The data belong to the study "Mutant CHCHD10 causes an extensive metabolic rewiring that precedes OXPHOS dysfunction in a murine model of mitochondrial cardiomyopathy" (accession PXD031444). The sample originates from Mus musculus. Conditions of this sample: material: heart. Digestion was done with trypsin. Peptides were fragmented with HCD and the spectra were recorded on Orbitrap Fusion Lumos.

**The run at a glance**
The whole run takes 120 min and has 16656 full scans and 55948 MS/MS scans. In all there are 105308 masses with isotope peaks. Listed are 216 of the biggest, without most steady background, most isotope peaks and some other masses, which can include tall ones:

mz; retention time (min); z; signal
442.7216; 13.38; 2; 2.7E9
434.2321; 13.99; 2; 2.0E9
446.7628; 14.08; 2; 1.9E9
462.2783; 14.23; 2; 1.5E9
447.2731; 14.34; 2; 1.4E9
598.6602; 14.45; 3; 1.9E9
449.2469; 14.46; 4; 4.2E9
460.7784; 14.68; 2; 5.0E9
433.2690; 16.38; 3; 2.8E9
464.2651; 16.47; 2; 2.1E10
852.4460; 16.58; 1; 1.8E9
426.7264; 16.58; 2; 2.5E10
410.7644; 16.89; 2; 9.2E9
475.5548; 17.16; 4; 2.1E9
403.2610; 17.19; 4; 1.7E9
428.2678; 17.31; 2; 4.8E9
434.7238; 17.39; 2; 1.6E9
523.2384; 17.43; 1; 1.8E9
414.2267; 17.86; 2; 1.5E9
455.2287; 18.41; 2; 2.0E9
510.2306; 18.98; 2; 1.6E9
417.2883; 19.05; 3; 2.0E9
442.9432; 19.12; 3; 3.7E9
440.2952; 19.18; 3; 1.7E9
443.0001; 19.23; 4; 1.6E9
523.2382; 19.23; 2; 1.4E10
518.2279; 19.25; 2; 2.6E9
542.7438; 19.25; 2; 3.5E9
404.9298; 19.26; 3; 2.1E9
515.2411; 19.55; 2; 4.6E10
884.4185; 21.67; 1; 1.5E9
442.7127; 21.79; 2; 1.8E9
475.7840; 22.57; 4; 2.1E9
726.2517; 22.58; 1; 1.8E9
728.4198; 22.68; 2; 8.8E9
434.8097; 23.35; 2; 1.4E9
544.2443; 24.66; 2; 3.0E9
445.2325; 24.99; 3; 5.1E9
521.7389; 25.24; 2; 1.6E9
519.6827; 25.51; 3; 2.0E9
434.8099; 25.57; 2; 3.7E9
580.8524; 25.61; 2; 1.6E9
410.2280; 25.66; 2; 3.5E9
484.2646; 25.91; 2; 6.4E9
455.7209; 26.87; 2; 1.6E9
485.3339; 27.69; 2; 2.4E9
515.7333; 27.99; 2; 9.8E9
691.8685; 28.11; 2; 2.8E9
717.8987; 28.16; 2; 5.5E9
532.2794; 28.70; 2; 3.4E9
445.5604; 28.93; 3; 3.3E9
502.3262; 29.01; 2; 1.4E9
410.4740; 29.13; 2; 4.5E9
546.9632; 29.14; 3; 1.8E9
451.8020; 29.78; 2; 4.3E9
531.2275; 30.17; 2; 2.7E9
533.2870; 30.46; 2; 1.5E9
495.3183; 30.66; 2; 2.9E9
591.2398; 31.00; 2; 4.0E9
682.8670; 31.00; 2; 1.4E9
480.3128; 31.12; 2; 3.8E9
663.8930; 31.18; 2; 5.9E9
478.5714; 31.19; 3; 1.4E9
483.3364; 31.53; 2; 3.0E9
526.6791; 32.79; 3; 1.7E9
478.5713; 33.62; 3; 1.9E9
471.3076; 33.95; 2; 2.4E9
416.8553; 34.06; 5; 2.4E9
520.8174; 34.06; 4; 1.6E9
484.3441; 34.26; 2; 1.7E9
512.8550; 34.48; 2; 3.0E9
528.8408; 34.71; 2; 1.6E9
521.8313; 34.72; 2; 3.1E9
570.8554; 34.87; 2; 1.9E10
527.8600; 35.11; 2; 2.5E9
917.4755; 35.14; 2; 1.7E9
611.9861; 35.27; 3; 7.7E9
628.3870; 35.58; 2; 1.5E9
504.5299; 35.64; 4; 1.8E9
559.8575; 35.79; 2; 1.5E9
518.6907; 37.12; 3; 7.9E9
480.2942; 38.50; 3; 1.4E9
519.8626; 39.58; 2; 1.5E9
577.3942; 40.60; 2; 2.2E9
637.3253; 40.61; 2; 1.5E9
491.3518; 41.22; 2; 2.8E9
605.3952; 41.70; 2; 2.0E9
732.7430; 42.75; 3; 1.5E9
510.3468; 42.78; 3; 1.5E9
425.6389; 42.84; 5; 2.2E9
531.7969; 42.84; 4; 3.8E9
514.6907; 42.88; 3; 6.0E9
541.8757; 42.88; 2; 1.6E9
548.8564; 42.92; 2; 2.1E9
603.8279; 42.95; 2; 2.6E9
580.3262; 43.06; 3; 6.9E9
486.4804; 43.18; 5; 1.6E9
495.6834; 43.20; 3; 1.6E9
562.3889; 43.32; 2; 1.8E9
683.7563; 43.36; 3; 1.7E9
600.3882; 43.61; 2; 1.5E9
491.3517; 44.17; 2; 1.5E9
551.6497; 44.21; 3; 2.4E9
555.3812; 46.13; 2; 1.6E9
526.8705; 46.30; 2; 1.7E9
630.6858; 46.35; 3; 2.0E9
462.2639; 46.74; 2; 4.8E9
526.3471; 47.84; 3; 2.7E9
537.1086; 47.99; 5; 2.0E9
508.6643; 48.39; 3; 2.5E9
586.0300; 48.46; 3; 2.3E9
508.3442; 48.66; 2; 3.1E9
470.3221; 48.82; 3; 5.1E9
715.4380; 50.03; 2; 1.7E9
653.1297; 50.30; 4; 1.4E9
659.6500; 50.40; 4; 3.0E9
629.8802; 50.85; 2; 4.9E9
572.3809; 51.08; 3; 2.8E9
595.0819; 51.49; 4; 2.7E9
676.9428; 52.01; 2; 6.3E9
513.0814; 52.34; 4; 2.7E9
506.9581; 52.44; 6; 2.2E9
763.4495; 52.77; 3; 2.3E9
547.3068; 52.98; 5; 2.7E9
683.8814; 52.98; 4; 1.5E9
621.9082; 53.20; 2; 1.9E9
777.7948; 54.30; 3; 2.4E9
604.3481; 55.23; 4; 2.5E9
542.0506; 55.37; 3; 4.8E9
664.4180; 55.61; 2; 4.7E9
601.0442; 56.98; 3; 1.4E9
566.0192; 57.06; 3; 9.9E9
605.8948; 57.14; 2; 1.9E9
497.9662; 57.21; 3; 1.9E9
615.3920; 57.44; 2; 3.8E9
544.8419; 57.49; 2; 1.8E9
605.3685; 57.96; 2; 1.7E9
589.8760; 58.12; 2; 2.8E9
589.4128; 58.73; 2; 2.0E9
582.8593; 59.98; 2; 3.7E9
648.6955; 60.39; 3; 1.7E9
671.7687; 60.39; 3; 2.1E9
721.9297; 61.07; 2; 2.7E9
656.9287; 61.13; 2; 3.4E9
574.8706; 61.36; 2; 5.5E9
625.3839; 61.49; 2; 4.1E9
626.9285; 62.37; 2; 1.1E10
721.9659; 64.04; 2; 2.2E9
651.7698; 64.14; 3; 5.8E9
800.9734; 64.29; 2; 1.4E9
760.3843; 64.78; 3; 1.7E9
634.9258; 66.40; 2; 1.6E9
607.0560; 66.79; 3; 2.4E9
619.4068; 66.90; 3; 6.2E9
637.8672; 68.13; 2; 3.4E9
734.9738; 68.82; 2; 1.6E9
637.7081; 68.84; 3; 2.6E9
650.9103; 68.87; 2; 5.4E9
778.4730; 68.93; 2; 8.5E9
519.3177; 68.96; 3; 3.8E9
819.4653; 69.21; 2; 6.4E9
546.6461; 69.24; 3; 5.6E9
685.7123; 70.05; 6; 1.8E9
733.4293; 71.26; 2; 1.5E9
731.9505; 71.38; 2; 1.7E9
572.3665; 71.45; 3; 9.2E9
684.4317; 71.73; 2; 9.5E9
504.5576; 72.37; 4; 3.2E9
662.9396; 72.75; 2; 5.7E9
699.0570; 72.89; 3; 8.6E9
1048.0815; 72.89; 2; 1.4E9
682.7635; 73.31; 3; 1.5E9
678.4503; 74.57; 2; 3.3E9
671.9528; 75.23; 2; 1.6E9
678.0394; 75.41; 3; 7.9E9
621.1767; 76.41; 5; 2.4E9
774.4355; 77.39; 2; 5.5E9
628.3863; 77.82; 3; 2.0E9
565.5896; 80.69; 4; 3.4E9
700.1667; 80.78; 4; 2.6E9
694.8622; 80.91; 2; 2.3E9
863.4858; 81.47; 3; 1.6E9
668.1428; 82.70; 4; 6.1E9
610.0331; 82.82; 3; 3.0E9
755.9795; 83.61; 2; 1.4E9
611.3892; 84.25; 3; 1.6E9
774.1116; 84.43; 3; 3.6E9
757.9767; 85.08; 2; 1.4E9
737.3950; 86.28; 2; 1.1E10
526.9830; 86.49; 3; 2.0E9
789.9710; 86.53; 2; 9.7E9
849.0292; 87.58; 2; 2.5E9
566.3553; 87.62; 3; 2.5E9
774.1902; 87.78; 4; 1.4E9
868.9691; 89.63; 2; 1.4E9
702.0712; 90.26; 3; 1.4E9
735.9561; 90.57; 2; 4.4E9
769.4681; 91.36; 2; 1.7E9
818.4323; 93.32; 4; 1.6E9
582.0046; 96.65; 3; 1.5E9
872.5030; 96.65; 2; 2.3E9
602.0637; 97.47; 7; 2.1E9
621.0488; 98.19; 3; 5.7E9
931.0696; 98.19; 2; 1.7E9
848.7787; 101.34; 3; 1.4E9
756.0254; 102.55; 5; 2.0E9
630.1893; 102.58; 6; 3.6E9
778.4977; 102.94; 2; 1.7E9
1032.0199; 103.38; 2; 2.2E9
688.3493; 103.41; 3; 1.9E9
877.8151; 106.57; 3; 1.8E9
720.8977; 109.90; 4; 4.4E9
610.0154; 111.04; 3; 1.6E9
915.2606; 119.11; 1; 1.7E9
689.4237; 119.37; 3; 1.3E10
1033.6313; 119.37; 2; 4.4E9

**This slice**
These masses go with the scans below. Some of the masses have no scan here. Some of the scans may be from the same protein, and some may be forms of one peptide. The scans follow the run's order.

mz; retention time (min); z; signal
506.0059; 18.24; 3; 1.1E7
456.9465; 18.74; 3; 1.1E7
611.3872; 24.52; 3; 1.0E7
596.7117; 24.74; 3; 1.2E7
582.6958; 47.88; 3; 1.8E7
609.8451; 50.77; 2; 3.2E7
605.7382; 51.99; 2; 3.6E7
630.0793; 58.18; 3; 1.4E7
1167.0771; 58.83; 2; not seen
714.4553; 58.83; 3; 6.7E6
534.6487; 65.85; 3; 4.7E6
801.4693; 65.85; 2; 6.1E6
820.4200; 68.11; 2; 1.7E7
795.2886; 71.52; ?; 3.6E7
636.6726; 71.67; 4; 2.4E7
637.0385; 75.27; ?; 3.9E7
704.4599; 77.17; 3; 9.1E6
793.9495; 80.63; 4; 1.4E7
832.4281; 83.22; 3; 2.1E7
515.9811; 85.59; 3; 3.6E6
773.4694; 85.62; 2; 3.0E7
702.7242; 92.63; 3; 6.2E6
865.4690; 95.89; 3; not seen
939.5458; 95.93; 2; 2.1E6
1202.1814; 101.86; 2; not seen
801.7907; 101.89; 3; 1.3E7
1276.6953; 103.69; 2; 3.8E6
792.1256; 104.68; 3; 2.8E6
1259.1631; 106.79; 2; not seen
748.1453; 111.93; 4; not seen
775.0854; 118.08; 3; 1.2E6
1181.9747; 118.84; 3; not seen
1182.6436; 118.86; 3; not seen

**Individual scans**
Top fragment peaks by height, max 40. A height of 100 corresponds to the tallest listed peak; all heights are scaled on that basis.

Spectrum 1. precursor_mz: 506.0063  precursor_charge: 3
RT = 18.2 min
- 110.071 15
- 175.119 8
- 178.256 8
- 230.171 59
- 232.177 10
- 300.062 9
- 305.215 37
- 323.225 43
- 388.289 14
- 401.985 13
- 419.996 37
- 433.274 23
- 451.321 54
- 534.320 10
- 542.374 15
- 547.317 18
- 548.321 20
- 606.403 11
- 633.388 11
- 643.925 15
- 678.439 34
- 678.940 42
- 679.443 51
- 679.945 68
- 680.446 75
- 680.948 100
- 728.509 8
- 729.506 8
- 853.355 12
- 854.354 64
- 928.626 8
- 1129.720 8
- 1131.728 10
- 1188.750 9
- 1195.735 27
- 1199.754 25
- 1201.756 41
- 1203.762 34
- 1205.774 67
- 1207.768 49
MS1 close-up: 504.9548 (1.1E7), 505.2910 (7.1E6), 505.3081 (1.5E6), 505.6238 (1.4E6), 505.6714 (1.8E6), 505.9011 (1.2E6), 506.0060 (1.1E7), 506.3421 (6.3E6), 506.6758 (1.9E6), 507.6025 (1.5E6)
Candidates: not identified

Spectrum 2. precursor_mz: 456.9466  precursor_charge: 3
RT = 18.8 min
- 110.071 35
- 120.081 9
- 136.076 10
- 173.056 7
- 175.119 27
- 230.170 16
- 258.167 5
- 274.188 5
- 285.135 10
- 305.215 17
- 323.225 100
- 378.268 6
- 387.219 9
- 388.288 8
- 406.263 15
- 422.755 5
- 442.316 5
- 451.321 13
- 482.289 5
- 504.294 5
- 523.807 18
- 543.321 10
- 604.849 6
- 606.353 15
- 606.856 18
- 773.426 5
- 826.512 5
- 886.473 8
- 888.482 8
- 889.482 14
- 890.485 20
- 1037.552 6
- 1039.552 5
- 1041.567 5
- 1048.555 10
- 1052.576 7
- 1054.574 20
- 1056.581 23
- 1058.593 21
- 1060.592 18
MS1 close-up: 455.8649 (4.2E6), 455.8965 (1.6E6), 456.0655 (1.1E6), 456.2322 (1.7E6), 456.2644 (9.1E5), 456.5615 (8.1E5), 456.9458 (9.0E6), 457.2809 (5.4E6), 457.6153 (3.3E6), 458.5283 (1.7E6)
Candidates: unassigned

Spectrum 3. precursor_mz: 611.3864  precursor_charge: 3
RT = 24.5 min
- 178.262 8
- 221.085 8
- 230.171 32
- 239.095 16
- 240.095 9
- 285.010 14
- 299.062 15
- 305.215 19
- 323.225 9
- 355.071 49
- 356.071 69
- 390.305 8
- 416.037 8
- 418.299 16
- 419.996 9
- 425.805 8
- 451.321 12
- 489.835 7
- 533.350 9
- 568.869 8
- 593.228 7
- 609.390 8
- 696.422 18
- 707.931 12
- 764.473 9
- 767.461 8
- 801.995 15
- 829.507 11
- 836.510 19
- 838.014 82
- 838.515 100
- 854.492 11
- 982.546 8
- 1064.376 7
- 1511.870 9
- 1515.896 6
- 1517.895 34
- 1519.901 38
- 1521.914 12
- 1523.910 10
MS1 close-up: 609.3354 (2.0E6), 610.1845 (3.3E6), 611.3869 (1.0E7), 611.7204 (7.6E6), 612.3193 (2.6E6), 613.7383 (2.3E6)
Candidates:
1. [TMTpro]-IK[TMTpro]QSASGTK[TMTpro] - confident
From: ATP-dependent 6-phosphofructokinase, platelet type (Pfkp, Q9WUA3) (or a close relative)
Annotated peaks:
451.321: y1 +K[TMTpro]
609.390: y3 +GT
696.422: y4 +S
767.461: y5 +A
854.492: y6 +S
982.546: y7 +Q
707.931: y8^2 +K[TMTpro]
418.299: b1 +[TMTpro]-I
425.805: b2^2 +K[TMTpro]
489.835: b3^2 +Q
533.350: b4^2 +S
568.869: b5^2 +A
390.305: a1
305.215: cleaved tag

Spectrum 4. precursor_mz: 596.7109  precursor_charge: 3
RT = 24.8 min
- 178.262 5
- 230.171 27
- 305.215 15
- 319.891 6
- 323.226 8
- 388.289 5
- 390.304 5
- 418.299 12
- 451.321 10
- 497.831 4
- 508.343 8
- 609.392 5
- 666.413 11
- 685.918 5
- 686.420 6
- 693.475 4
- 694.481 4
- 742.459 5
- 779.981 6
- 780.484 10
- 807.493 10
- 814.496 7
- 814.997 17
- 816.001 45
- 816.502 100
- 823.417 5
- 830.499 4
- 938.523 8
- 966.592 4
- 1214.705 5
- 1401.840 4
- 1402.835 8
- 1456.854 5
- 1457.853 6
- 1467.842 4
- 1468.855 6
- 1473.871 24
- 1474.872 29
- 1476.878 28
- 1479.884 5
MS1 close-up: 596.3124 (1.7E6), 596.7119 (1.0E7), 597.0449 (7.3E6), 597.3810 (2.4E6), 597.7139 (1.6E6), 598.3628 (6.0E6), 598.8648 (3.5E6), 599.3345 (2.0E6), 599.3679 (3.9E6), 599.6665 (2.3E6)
Candidates:
1. [TMTpro]-LK[TMTpro]GSQGTGK[TMTpro] - probable
From: ATP-dependent 6-phosphofructokinase, platelet type (Pfkp, Q9WUA3)
Annotated peaks:
451.321: y1 +K[TMTpro]
508.343: y2 +G
609.392: y3 +T
666.413: y4 +G
938.523: y7 +GSQ
685.918: y8^2 +K[TMTpro]
418.299: b1 +[TMTpro]-L
497.831: b4^2 +K[TMTpro]GS
390.304: a1
305.215: cleaved tag
686.420: y8^2 13C

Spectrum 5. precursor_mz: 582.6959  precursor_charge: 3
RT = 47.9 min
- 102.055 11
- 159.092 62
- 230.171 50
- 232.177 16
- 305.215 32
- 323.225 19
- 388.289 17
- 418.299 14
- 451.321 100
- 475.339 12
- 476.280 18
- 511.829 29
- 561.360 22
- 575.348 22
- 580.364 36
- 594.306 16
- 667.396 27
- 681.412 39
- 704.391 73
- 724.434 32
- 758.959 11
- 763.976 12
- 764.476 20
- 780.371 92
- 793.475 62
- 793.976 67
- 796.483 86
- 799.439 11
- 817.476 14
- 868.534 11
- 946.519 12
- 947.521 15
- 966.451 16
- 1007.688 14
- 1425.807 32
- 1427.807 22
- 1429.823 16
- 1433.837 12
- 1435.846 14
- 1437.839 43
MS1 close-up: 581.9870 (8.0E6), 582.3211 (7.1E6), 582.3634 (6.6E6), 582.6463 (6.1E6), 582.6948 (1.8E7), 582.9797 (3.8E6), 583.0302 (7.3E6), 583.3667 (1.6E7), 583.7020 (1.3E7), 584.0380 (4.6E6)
Candidates:
1. [TMTpro]-GK[TMTpro]LDSWK[TMTpro] - probable
From: Dystrophin (Dmd, P11531)
Annotated peaks:
451.321: y1 +K[TMTpro]
724.434: y3 +SW
511.829: b4^2
159.092: immonium W
305.215: cleaved tag
Probable second peptide in the scan: [TMTpro]-NGVEIEMSEK[TMTpro], charge 3, m/z 581.99; its peaks: b2 476.280, b3 575.348, y2 580.364, y3 667.396, b4 704.391, b5 817.476, b6 946.519

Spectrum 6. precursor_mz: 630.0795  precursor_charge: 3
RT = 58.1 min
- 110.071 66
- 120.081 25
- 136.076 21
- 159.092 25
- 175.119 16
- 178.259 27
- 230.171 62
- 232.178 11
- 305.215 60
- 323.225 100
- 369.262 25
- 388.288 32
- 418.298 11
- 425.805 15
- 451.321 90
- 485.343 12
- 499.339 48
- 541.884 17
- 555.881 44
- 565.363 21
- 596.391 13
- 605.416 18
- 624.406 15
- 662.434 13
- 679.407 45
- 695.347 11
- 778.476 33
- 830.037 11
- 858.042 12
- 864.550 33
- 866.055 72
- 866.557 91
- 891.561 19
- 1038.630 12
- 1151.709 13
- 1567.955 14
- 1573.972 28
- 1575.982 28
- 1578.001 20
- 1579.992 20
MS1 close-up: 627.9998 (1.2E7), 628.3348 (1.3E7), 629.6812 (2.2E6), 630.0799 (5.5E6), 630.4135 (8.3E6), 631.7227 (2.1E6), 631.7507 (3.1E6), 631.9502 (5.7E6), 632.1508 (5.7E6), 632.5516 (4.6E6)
Candidates:
1. [TMTpro]-K[TMTpro]LFLVNNK[TMTpro] - confident
From: Protein phosphatase 1 regulatory subunit 7 (Ppp1r7, Q3UM45)
Annotated peaks:
451.321: y1 +K[TMTpro]
565.363: y2 +N
679.407: y3 +N
778.476: y4 +V
891.561: y5 +L
1038.630: y6 +F
1151.709: y7 +L
369.262: b1^2 +[TMTpro]-K[TMTpro]
425.805: b2^2 +L
499.339: b3^2 +F
555.881: b4^2 +L
605.416: b5^2 +V
662.434: b6^2 +N
624.406: precursor-NH3^3
120.081: immonium F
305.215: cleaved tag

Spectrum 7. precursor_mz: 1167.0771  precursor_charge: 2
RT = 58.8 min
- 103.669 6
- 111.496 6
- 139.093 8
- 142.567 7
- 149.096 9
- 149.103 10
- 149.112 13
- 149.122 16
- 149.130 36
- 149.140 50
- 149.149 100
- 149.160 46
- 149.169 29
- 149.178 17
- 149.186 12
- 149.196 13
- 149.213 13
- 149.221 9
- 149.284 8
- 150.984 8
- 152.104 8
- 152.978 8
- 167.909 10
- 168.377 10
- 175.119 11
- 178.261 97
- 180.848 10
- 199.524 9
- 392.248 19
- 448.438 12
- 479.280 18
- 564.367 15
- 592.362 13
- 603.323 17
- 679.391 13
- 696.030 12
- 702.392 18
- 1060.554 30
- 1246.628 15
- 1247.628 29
Candidates:
1. [TMTpro]-SSLSYEDADC[Carbamidomethyl]VVVIGGNSR with an M+1 precursor - confident
From: Macrophage mannose receptor 1 (Mrc1, Q61830)
Annotated peaks:
175.119: y1 +R
603.323: y6
702.392: y7 +V
1060.554: y10 +C[Carbamidomethyl]VV
1246.628: y12 +AD
392.248: b1 +[TMTpro]-S
479.280: b2 +S
592.362: b3 +L
679.391: b4 +S
564.367: a3
1247.628: y12 13C

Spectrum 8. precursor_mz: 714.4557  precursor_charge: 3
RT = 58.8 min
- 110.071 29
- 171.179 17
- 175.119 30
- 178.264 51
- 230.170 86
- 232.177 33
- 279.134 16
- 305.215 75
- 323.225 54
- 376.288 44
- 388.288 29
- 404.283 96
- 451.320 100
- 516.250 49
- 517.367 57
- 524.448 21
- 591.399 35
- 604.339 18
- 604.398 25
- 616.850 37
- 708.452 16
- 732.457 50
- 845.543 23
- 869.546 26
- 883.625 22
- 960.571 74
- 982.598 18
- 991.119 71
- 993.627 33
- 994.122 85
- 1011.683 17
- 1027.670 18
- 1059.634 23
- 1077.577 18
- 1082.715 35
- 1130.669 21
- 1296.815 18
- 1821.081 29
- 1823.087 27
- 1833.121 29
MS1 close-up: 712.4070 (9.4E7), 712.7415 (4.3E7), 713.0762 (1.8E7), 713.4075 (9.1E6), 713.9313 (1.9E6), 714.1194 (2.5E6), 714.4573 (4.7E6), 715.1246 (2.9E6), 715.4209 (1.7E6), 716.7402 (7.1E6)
Candidates:
1. [TMTpro]-VLSQIDVAQK[TMTpro]K[TMTpro] - confident
From: Dystrophin (Dmd, P11531)
Annotated peaks:
451.320: y1 +K[TMTpro]
883.625: y2 +K[TMTpro]
1011.683: y3 +Q
1082.715: y4 +A
591.399: y5^2 +V
1296.815: y6 +D
869.546: y10^2
404.283: b1 +[TMTpro]-V
517.367: b2 +L
604.398: b3 +S
732.457: b4 +Q
845.543: b5 +I
960.571: b6 +D
1059.634: b7 +V
1130.669: b8 +A
376.288: a1
708.452: precursor-H2O^3
305.215: cleaved tag

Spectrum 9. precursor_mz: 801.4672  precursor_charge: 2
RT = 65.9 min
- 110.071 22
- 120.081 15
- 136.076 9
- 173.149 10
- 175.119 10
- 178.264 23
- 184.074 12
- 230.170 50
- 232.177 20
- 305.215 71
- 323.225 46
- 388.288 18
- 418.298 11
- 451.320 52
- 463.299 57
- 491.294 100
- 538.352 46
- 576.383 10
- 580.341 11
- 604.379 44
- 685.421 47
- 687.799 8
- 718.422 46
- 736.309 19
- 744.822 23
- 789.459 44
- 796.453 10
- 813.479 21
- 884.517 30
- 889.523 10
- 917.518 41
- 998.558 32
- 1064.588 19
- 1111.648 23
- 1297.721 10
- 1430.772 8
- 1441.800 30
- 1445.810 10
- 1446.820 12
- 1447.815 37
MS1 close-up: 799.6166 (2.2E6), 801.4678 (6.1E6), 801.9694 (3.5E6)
Candidates:
1. [TMTpro]-WINAQFSK[TMTpro] - confident
From: Dystrophin (Dmd, P11531)
Annotated peaks:
451.320: y1 +K[TMTpro]
538.352: y2 +S
685.421: y3 +F
813.479: y4 +Q
884.517: y5 +A
998.558: y6 +N
1111.648: y7 +I
491.294: b1 +[TMTpro]-W
604.379: b2 +I
718.422: b3 +N
789.459: b4 +A
917.518: b5 +Q
1064.588: b6 +F
796.453: y4-NH3
463.299: a1
576.383: a2
889.523: a5
120.081: immonium F
305.215: cleaved tag

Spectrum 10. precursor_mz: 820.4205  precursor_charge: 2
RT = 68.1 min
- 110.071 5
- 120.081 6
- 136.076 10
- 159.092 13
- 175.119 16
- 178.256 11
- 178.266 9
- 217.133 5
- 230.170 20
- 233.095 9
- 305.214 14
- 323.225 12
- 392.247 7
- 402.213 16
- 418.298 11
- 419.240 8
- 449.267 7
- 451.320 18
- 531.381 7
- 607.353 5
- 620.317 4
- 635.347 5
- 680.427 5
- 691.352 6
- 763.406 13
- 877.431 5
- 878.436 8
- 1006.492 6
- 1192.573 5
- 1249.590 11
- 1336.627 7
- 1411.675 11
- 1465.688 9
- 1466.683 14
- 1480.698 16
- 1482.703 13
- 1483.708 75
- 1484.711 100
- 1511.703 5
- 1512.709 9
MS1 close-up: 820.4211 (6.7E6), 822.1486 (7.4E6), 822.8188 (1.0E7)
Candidates:
1. [TMTpro]-SGWQWAGGSPFR - confident
From: Macrophage mannose receptor 1 (Mrc1, Q61830)
Annotated peaks:
175.119: y1 +R
419.240: y3 +PF
620.317: y6 +GGS
691.352: y7 +A
877.431: y8 +W
392.247: b1 +[TMTpro]-S
449.267: b2 +G
635.347: b3 +W
763.406: b4 +Q
402.213: y3-NH3
607.353: a3
120.081: immonium F
159.092: immonium W
305.214: cleaved tag

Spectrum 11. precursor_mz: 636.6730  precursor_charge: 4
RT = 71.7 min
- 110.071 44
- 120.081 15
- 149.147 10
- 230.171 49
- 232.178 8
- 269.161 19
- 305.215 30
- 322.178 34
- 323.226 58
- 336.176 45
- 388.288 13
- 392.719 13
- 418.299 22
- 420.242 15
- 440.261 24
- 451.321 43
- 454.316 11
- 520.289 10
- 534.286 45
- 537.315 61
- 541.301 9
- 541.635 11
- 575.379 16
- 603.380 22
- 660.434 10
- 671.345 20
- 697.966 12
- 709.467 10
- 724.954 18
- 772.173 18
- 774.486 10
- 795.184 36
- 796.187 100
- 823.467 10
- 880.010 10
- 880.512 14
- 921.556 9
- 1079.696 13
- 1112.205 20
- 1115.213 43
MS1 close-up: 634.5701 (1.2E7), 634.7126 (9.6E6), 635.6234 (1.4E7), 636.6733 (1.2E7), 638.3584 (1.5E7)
Candidates:
1. [TMTpro]-IGK[TMTpro]IEGLEVLK[TMTpro]K[TMTpro] - confident
From: Protein phosphatase 1 regulatory subunit 7 (Ppp1r7, Q3UM45)
Annotated peaks:
451.321: y1 +K[TMTpro]
697.966: y7^2
709.467: y11^3
418.299: b1 +[TMTpro]-I
454.316: b3^2 +GK[TMTpro]
575.379: b5^2 +IE
660.434: b7^2 +GL
724.954: b8^2 +E
774.486: b9^2 +V
305.215: cleaved tag

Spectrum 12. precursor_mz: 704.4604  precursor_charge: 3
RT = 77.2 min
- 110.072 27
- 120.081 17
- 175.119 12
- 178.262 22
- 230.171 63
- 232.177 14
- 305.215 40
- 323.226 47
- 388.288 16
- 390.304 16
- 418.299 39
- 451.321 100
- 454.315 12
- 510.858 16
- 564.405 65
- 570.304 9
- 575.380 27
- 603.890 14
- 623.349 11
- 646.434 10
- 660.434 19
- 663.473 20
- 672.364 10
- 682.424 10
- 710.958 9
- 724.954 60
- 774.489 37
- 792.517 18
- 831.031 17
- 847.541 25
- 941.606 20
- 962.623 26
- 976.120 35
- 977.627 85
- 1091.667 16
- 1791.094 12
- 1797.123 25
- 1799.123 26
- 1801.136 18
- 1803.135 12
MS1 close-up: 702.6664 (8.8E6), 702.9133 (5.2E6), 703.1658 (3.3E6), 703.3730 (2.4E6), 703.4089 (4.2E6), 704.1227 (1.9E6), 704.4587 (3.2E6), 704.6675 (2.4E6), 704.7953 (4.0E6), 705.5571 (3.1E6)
Compared with scan 11, this peptide measures about 432.30 Da lighter. Recurring here: scan 11's b1, b3^2, b5^2, b7^2, b8^2, b9^2 and y1.
Candidates:
1. [TMTpro]-IGK[TMTpro]IEGLEVLK[TMTpro] - confident
From: Protein phosphatase 1 regulatory subunit 7 (Ppp1r7, Q3UM45)
Annotated peaks:
451.321: y1 +K[TMTpro]
564.405: y2 +L
663.473: y3 +V
792.517: y4 +E
962.623: y6 +GL
1091.667: y7 +E
847.541: y10^2 +GK[TMTpro]I
418.299: b1 +[TMTpro]-I
454.315: b3^2 +GK[TMTpro]
510.858: b4^2 +I
575.380: b5^2 +E
603.890: b6^2 +G
660.434: b7^2 +L
724.954: b8^2 +E
774.489: b9^2 +V
831.031: b10^2 +L
390.304: a1
305.215: cleaved tag

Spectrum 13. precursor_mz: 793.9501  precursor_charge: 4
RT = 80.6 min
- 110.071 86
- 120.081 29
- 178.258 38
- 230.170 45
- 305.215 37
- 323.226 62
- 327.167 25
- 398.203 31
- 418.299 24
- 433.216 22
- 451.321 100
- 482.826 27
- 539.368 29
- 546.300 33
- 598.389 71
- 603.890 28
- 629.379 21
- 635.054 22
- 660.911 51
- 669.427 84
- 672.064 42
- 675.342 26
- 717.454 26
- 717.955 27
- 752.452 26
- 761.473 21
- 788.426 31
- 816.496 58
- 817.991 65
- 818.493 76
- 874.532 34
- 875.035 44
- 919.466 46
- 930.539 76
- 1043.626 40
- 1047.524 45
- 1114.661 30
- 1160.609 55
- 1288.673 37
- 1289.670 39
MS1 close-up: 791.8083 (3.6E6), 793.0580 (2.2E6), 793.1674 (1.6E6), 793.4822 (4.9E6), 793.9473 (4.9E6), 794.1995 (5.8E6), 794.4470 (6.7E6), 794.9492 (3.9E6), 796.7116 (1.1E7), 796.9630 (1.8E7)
Candidates:
1. [TMTpro]-INK[TMTpro]IENISNLHQLQMLELGSNR - confident
From: Protein phosphatase 1 regulatory subunit 7 (Ppp1r7, Q3UM45)
Annotated peaks:
433.216: y4
546.300: y5 +L
675.342: y6 +E
788.426: y7 +L
919.466: y8 +M
1047.524: y9 +Q
1160.609: y10 +L
1288.673: y11 +Q
418.299: b1 +[TMTpro]-I
482.826: b3^2 +NK[TMTpro]
539.368: b4^2 +I
603.890: b5^2 +E
660.911: b6^2 +N
717.454: b7^2 +I
817.991: b9^2 +SN
874.532: b10^2 +L
752.452: b8-NH3^2
110.071: immonium H
305.215: cleaved tag
717.955: b7^2 13C
818.493: b9^2 13C
875.035: b10^2 13C
1289.670: y11 13C

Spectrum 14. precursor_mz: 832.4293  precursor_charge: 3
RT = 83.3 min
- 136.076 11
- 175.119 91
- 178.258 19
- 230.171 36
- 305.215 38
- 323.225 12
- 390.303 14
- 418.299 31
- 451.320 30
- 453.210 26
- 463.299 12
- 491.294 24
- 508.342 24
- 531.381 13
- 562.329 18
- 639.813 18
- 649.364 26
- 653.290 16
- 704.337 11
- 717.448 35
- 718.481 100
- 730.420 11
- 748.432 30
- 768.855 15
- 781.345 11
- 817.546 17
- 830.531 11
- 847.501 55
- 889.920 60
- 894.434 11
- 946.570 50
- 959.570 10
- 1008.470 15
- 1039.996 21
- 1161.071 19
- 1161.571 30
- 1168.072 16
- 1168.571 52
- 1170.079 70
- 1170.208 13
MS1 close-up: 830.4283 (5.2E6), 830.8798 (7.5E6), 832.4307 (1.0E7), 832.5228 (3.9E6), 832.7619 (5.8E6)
Candidates:
1. [TMTpro]-ILADLEEENRNLQAEYDR - confident
From: Dystrophin (Dmd, P11531)
Annotated peaks:
175.119: y1 +R
453.210: y3 +YD
653.290: y5 +AE
781.345: y6 +Q
894.434: y7 +L
1008.470: y8 +N
639.813: y10^2 +NR
704.337: y11^2 +E
768.855: y12^2 +E
889.920: y14^2 +LE
418.299: b1 +[TMTpro]-I
531.381: b2 +L
717.448: b4 +AD
830.531: b5 +L
959.570: b6 +E
390.303: a1
136.076: immonium Y
305.215: cleaved tag
Probable second peptide in the scan: [TMTpro]-WASVVVPLGK[TMTpro], charge 2, m/z 832.52; its peaks: y1 451.320, y2 508.342, b2 562.329, b3 649.364, y4 718.481, b4 748.432, y5 817.546, b5 847.501, b6 946.570

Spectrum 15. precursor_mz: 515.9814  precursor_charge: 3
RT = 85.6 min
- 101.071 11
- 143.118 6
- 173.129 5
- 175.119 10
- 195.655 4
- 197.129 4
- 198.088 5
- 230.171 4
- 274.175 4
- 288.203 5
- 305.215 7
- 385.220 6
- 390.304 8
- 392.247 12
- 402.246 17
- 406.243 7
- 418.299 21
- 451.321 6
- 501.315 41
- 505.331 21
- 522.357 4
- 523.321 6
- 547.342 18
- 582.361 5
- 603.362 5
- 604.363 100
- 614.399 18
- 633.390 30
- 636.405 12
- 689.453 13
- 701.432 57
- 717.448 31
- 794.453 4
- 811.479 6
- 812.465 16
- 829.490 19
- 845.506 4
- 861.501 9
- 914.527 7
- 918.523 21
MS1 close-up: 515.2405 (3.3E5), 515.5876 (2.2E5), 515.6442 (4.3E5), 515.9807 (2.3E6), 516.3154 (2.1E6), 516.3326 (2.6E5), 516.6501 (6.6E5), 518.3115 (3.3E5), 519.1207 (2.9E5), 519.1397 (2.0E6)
Candidates:
1. [TMTpro]-IEGLQSLVNLR - confident
From: Protein phosphatase 1 regulatory subunit 7 (Ppp1r7, Q3UM45)
Annotated peaks:
175.119: y1 +R
288.203: y2 +L
402.246: y3 +N
501.315: y4 +V
614.399: y5 +L
701.432: y6 +S
829.490: y7 +Q
418.299: b1 +[TMTpro]-I
547.342: b2 +E
604.363: b3 +G
717.448: b4 +L
845.506: b5 +Q
385.220: y3-NH3
811.479: y7-H2O
812.465: y7-NH3
406.243: y7-H2O^2
914.527: b6-H2O
390.304: a1
689.453: a4
101.071: immonium Q
305.215: cleaved tag

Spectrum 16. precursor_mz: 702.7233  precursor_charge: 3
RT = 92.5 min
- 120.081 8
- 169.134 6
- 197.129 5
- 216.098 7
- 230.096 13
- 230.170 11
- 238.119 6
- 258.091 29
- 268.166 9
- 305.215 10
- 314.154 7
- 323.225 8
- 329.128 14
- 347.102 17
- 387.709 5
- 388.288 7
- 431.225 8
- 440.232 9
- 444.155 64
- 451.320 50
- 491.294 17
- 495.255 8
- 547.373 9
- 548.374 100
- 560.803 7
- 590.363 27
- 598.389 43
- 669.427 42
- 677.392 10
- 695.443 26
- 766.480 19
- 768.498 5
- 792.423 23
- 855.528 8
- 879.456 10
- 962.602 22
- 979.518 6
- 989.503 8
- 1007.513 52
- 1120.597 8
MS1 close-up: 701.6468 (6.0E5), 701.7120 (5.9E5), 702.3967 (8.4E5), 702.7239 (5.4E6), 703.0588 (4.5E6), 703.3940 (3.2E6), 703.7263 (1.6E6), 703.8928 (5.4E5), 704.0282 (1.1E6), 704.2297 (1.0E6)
Candidates:
1. [TMTpro]-WVSDSQIMSVAFK[TMTpro] - confident
From: Macrophage mannose receptor 1 (Mrc1, Q61830)
Annotated peaks:
451.320: y1 +K[TMTpro]
598.389: y2 +F
669.427: y3 +A
768.498: y4 +V
855.528: y5 +S
491.294: b1 +[TMTpro]-W
590.363: b2 +V
677.392: b3 +S
792.423: b4 +D
879.456: b5 +S
1007.513: b6 +Q
1120.597: b7 +I
989.503: b6-H2O
979.518: a6
216.098: internal SQ
120.081: immonium F
305.215: cleaved tag

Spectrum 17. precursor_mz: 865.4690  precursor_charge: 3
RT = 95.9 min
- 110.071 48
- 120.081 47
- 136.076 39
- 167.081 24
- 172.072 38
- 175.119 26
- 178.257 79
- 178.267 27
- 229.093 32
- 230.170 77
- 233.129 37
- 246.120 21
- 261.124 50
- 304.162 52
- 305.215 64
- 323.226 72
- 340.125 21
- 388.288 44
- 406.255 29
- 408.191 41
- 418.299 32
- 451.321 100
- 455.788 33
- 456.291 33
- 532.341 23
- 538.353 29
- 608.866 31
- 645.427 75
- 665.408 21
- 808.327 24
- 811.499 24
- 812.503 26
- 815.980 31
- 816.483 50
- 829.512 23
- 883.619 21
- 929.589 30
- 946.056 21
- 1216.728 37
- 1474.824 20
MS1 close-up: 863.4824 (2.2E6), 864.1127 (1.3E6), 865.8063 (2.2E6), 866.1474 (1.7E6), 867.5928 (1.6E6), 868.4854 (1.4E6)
Candidates:
1. NGGQSPYFIGMLISMDK[TMTpro]K[TMTpro] - probable
From: Macrophage mannose receptor 1 (Mrc1, Q61830)
Annotated peaks:
451.321: y1 +K[TMTpro]
883.619: y2 +K[TMTpro]
1216.728: y5 +SMD
608.866: y5^2
665.408: y6^2 +I
815.980: y9^2 +GML
946.056: y11^2 +FI
172.072: b2 +NG
229.093: b3 +G
340.125: b4-NH3
408.191: internal PYF
120.081: immonium F
136.076: immonium Y
305.215: cleaved tag
816.483: y9^2 13C

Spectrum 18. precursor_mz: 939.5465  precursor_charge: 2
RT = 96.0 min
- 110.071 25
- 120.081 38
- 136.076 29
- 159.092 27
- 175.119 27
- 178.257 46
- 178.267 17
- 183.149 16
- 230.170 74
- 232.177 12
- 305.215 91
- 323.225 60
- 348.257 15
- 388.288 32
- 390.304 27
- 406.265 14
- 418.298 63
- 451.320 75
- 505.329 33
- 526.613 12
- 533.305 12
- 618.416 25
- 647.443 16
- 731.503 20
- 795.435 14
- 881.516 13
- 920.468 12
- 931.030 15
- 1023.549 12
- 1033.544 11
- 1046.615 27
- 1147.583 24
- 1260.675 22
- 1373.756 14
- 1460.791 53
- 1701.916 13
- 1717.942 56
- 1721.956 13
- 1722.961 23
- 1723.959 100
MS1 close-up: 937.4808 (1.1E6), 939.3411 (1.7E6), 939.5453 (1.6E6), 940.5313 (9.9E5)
Candidates:
1. [TMTpro]-LSLLNSNWIAVTSR - confident
From: Dystrophin (Dmd, P11531)
Annotated peaks:
175.119: y1 +R
533.305: y5
1033.544: y9
1147.583: y10 +N
1260.675: y11 +L
1373.756: y12 +L
1460.791: y13 +S
418.298: b1 +[TMTpro]-L
505.329: b2 +S
618.416: b3 +L
731.503: b4 +L
1046.615: b7 +NSN
390.304: a1
931.030: precursor-NH3^2
159.092: immonium W
305.215: cleaved tag

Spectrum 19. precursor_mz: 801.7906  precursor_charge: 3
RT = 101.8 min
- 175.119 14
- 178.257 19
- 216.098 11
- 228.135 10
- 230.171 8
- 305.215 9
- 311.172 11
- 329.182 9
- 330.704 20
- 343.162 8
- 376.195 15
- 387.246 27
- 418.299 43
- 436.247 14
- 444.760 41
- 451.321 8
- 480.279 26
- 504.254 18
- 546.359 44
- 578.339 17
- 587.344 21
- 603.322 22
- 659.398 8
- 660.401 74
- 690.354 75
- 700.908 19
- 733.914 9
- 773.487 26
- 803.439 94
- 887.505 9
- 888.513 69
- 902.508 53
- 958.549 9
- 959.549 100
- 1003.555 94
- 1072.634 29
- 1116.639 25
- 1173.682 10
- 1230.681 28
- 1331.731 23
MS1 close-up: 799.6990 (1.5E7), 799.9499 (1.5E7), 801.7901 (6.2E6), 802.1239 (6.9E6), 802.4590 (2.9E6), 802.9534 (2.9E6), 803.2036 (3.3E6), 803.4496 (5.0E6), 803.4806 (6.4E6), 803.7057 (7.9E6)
Candidates:
1. [TMTpro]-LQNLDALTNLTVLSVQSNR - confident
From: Protein phosphatase 1 regulatory subunit 7 (Ppp1r7, Q3UM45)
Annotated peaks:
175.119: y1 +R
376.195: y3 +SN
504.254: y4 +Q
603.322: y5 +V
690.354: y6 +S
803.439: y7 +L
902.508: y8 +V
1003.555: y9 +T
1116.639: y10 +L
1230.681: y11 +N
1331.731: y12 +T
418.299: b1 +[TMTpro]-L
546.359: b2 +Q
660.401: b3 +N
773.487: b4 +L
888.513: b5 +D
959.549: b6 +A
1072.634: b7 +L
1173.682: b8 +T
216.098: internal TN
228.135: internal NL
311.172: internal LTN-H2O
329.182: internal LTN
343.162: internal NLD
305.215: cleaved tag

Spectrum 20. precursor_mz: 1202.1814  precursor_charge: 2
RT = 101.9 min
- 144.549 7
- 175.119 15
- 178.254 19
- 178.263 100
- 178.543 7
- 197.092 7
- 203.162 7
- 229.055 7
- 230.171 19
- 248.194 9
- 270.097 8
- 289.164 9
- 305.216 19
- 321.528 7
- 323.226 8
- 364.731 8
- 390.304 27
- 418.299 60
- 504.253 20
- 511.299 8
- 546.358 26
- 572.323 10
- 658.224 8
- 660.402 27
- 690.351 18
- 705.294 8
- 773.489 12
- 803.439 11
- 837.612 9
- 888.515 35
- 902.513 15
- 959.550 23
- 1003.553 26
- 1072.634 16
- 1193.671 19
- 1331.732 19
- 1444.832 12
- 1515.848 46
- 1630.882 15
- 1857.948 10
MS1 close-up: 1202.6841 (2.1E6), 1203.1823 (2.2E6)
Same neutral mass as scan 19, at another charge and at about the same time. The peaks in common include that scan's b7, y1, y4, y6, y7, y8, y9 and y12.
Candidates:
1. [TMTpro]-LQNLDALTNLTVLSVQSNR - confident
From: Protein phosphatase 1 regulatory subunit 7 (Ppp1r7, Q3UM45)
Annotated peaks:
175.119: y1 +R
289.164: y2 +N
504.253: y4 +QS
690.351: y6 +SV
803.439: y7 +L
902.513: y8 +V
1003.553: y9 +T
1331.732: y12 +TNL
1444.832: y13 +L
1515.848: y14 +A
1630.882: y15 +D
418.299: b1 +[TMTpro]-L
546.358: b2 +Q
660.402: b3 +N
773.489: b4 +L
888.515: b5 +D
959.550: b6 +A
1072.634: b7 +L
390.304: a1
1193.671: precursor-NH3^2
305.216: cleaved tag

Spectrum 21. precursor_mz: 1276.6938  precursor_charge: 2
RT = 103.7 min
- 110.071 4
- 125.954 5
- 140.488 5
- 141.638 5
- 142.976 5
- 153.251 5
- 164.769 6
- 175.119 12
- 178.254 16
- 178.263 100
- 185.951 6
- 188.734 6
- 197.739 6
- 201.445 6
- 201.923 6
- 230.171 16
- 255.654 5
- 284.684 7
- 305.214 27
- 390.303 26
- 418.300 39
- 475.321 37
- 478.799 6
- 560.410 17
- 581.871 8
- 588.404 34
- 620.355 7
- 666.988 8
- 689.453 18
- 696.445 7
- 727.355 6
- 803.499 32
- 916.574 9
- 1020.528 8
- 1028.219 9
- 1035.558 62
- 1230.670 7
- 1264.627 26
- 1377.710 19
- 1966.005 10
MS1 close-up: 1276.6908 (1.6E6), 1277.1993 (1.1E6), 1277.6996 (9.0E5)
Candidates:
1. [TMTpro]-LGITNLC[Carbamidomethyl]VIGGDGSLTGANLFR - confident
From: ATP-dependent 6-phosphofructokinase, platelet type (Pfkp, Q9WUA3)
Annotated peaks:
175.119: y1 +R
620.355: y5
1035.558: y10
1264.627: y13 +GGD
1377.710: y14 +I
418.300: b1 +[TMTpro]-L
475.321: b2 +G
588.404: b3 +I
689.453: b4 +T
803.499: b5 +N
916.574: b6 +L
390.303: a1
560.410: a3
305.214: cleaved tag

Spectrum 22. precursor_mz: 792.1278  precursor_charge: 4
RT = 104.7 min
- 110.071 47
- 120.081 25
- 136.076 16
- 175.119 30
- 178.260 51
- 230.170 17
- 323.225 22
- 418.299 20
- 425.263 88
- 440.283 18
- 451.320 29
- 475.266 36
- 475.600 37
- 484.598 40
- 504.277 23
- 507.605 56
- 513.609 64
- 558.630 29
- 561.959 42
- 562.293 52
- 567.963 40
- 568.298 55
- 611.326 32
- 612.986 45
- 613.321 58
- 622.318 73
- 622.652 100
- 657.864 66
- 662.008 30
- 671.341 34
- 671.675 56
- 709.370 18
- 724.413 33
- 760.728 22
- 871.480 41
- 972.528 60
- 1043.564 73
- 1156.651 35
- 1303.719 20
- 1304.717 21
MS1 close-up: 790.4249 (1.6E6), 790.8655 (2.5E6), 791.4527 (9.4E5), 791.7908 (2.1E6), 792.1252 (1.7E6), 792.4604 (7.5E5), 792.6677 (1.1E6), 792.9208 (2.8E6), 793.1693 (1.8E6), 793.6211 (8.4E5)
Candidates: unknown

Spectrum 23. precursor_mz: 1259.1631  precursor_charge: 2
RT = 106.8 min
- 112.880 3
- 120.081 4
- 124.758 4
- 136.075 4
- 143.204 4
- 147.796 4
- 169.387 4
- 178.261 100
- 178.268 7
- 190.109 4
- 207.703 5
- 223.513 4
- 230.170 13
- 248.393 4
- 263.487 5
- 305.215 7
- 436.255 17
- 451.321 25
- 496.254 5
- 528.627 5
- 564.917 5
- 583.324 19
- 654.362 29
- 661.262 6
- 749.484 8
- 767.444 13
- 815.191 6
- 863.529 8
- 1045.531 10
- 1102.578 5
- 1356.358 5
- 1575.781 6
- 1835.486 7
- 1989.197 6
Candidates:
1. [TMTpro]-MFAIYDGFEGFANGQIK[TMTpro] with an M+1 precursor - confident
From: ATP-dependent 6-phosphofructokinase, platelet type (Pfkp, Q9WUA3)
Annotated peaks:
451.321: y1 +K[TMTpro]
749.484: y4 +GQI
863.529: y5 +N
436.255: b1 +[TMTpro]-M
583.324: b2 +F
654.362: b3 +A
767.444: b4 +I
1045.531: b6 +YD
120.081: immonium F
136.075: immonium Y
305.215: cleaved tag

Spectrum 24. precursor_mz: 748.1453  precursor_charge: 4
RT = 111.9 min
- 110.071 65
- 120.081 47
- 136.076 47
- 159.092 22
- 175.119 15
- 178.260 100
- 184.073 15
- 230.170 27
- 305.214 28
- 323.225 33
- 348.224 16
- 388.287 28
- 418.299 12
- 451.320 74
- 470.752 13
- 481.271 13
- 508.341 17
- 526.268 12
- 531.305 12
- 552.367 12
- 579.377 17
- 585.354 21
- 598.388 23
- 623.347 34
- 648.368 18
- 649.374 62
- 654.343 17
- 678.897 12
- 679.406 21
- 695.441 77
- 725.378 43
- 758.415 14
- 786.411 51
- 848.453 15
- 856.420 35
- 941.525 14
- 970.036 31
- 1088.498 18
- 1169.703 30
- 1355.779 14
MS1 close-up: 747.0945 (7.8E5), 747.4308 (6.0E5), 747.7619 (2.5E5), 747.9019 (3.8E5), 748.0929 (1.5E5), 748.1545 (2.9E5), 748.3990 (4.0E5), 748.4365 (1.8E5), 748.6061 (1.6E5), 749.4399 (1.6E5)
Candidates:
1. [TMTpro]-GYEAMYSLLGNANGAVC[Carbamidomethyl]AFPFK[TMTpro] with an M+1 precursor - likely
2. [TMTpro]-GYEAMYSLLGNAN[Deamidated]GAVC[Carbamidomethyl]AFPFK[TMTpro] - unlikely
From: Macrophage mannose receptor 1 (Mrc1, Q61830)
Annotated peaks under the best match:
451.320: y1 +K[TMTpro]
598.388: y2 +F
695.441: y3 +P
348.224: y3^2
654.343: b3 +[TMTpro]-GYE
725.378: b4 +A
856.420: b5 +M
1088.498: b7-H2O
120.081: immonium F
136.076: immonium Y
305.214: cleaved tag

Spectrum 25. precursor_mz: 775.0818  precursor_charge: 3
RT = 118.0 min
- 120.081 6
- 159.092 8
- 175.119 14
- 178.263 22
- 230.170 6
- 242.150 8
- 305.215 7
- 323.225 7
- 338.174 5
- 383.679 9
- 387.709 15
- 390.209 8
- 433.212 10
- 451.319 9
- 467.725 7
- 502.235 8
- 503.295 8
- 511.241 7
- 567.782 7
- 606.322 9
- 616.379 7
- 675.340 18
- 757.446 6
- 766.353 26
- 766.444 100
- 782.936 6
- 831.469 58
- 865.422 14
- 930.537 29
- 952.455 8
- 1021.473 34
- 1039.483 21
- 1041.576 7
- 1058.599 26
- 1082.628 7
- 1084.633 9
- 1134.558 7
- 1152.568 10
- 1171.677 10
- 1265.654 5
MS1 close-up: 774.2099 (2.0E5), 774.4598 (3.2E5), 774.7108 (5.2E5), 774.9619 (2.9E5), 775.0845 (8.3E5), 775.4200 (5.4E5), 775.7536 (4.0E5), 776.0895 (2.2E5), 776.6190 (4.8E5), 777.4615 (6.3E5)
Candidates:
1. [TMTpro]-WDC[Carbamidomethyl]VSSILQVGGTIIGSAR - probable
From: ATP-dependent 6-phosphofructokinase, platelet type (Pfkp, Q9WUA3)
Annotated peaks:
175.119: y1 +R
390.209: y4 +GSA
503.295: y5 +I
616.379: y6 +I
831.469: y9 +GGT
930.537: y10 +V
1058.599: y11 +Q
1171.677: y12 +L
606.322: b2 +[TMTpro]-WD
766.353: b3 +C[Carbamidomethyl]
865.422: b4 +V
952.455: b5 +S
1039.483: b6 +S
1152.568: b7 +I
1265.654: b8 +L
1041.576: y11-NH3
1021.473: b6-H2O
1134.558: b7-H2O
242.150: internal LQ
159.092: immonium W
305.215: cleaved tag

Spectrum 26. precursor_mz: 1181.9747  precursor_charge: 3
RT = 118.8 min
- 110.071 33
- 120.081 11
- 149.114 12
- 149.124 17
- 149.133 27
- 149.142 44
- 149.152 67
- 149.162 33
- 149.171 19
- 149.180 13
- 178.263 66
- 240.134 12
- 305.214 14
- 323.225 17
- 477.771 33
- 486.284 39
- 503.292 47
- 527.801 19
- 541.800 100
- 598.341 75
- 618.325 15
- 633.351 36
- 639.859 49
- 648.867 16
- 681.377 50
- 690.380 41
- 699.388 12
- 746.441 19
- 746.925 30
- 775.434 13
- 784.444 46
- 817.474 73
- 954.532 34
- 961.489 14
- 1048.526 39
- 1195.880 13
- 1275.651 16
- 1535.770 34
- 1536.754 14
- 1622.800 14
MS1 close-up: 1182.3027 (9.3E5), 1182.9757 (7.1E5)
Candidates:
1. [TMTpro]-VNDLAHQLTTLGIQLSPYNLSTLEDLNTR - confident
From: Dystrophin (Dmd, P11531)
Annotated peaks:
503.292: y4
618.325: y5 +D
961.489: y8 +TLE
1048.526: y9 +S
1275.651: y11 +NL
1535.770: y13 +PY
1622.800: y14 +S
633.351: b3 +[TMTpro]-VND
746.441: b4 +L
817.474: b5 +A
954.532: b6 +H
477.771: b6^2
541.800: b7^2 +Q
598.341: b8^2 +L
648.867: b9^2 +T
699.388: b10^2 +T
784.444: b12^2 +LG
639.859: b9-H2O^2
690.380: b10-H2O^2
746.925: b11-H2O^2
775.434: b12-H2O^2
110.071: immonium H
305.214: cleaved tag

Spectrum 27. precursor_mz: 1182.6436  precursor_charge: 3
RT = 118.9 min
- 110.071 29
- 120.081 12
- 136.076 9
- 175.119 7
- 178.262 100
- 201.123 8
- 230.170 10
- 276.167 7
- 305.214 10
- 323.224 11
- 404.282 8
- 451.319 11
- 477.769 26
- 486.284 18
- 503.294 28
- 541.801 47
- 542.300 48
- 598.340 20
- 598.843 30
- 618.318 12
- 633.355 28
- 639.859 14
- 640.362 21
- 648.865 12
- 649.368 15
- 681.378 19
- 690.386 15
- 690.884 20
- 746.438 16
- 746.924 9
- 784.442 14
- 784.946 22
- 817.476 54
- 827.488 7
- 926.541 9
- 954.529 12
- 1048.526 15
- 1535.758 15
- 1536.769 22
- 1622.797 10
Candidates:
1. [TMTpro]-VNDLAHQLTTLGIQLSPYNLSTLEDLNTR with an M+2 precursor - confident
From: Dystrophin (Dmd, P11531)
Annotated peaks:
175.119: y1 +R
276.167: y2 +T
503.294: y4 +LN
618.318: y5 +D
1048.526: y9
1535.758: y13
1622.797: y14 +S
404.282: b1 +[TMTpro]-V
633.355: b3 +ND
746.438: b4 +L
817.476: b5 +A
954.529: b6 +H
477.769: b6^2
541.801: b7^2 +Q
598.340: b8^2 +L
648.865: b9^2 +T
784.442: b12^2 +TLG
639.859: b9-H2O^2
690.386: b10-H2O^2
690.884: b10-NH3^2
746.924: b11-H2O^2
926.541: a6
201.123: internal LS
110.071: immonium H
136.076: immonium Y
305.214: cleaved tag
542.300: b7^2 13C
598.843: b8^2 13C
640.362: b9-H2O^2 13C
649.368: b9^2 13C
784.946: b12^2 13C
1536.769: y13 13C

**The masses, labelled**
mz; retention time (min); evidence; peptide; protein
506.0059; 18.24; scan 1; unknown; -
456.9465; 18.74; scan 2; unknown; -
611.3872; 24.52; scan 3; [TMTpro]-IK[TMTpro]QSASGTK[TMTpro]; Pfkp (or a close relative)
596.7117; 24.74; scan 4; [TMTpro]-LK[TMTpro]GSQGTGK[TMTpro]; Pfkp
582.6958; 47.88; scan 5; [TMTpro]-GK[TMTpro]LDSWK[TMTpro]; Dmd
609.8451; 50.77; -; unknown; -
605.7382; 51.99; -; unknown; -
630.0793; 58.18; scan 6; [TMTpro]-K[TMTpro]LFLVNNK[TMTpro]; Ppp1r7
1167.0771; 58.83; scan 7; [TMTpro]-SSLSYEDADC[Carbamidomethyl]VVVIGGNSR with an M+1 precursor; Mrc1
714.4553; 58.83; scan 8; [TMTpro]-VLSQIDVAQK[TMTpro]K[TMTpro]; Dmd
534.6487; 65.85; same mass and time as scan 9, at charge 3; [TMTpro]-WINAQFSK[TMTpro]; Dmd
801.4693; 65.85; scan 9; [TMTpro]-WINAQFSK[TMTpro]; Dmd
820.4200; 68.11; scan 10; [TMTpro]-SGWQWAGGSPFR; Mrc1
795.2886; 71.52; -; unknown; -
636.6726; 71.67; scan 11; [TMTpro]-IGK[TMTpro]IEGLEVLK[TMTpro]K[TMTpro]; Ppp1r7
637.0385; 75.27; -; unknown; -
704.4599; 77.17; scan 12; [TMTpro]-IGK[TMTpro]IEGLEVLK[TMTpro]; Ppp1r7
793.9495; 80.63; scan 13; [TMTpro]-INK[TMTpro]IENISNLHQLQMLELGSNR; Ppp1r7
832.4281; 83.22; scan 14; [TMTpro]-ILADLEEENRNLQAEYDR; Dmd
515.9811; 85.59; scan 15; [TMTpro]-IEGLQSLVNLR; Ppp1r7
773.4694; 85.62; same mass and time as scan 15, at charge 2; [TMTpro]-IEGLQSLVNLR; Ppp1r7
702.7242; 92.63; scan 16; [TMTpro]-WVSDSQIMSVAFK[TMTpro]; Mrc1
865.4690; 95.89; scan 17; NGGQSPYFIGMLISMDK[TMTpro]K[TMTpro]; Mrc1
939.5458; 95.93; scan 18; [TMTpro]-LSLLNSNWIAVTSR; Dmd
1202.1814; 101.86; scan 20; [TMTpro]-LQNLDALTNLTVLSVQSNR; Ppp1r7
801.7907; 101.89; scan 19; [TMTpro]-LQNLDALTNLTVLSVQSNR; Ppp1r7
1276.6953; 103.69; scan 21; [TMTpro]-LGITNLC[Carbamidomethyl]VIGGDGSLTGANLFR; Pfkp
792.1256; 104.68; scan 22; unknown; -
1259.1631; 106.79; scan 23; [TMTpro]-MFAIYDGFEGFANGQIK[TMTpro] with an M+1 precursor; Pfkp
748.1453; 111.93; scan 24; [TMTpro]-GYEAMYSLLGNANGAVC[Carbamidomethyl]AFPFK[TMTpro] with an M+1 precursor (uncertain); Mrc1
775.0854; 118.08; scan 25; [TMTpro]-WDC[Carbamidomethyl]VSSILQVGGTIIGSAR; Pfkp
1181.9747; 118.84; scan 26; [TMTpro]-VNDLAHQLTTLGIQLSPYNLSTLEDLNTR; Dmd
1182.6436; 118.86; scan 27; [TMTpro]-VNDLAHQLTTLGIQLSPYNLSTLEDLNTR with an M+2 precursor; Dmd

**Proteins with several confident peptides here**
- Scans 3, 4, 21, 23 and 25: 5 peptides of ATP-dependent 6-phosphofructokinase, platelet type (Pfkp, Q9WUA3). These scans cover residues 78-96, 116-137, 442-458, 565-573 and 700-708 of its 784 residues. 1 of the peptides could also come from a close relative.
- Scans 5, 8, 9, 14, 18, 26 and 27: 6 peptides of Dystrophin (Dmd, P11531). These scans cover residues 24-31, 1442-1452, 1655-1668, 2594-2600, 2988-3016 and 3502-3519 of its 3678 residues.
- Scans 6, 11, 12, 13, 15, 19 and 20: 6 peptides of Protein phosphatase 1 regulatory subunit 7 (Ppp1r7, Q3UM45). These scans cover residues 89-100, 169-198, 224-242 and 246-256 of its 361 residues.
- Scans 7, 10, 16, 17 and 24: 5 peptides of Macrophage mannose receptor 1 (Mrc1, Q61830). These scans cover residues 60-72, 152-173, 288-299, 854-871 and 1042-1060 of its 1456 residues.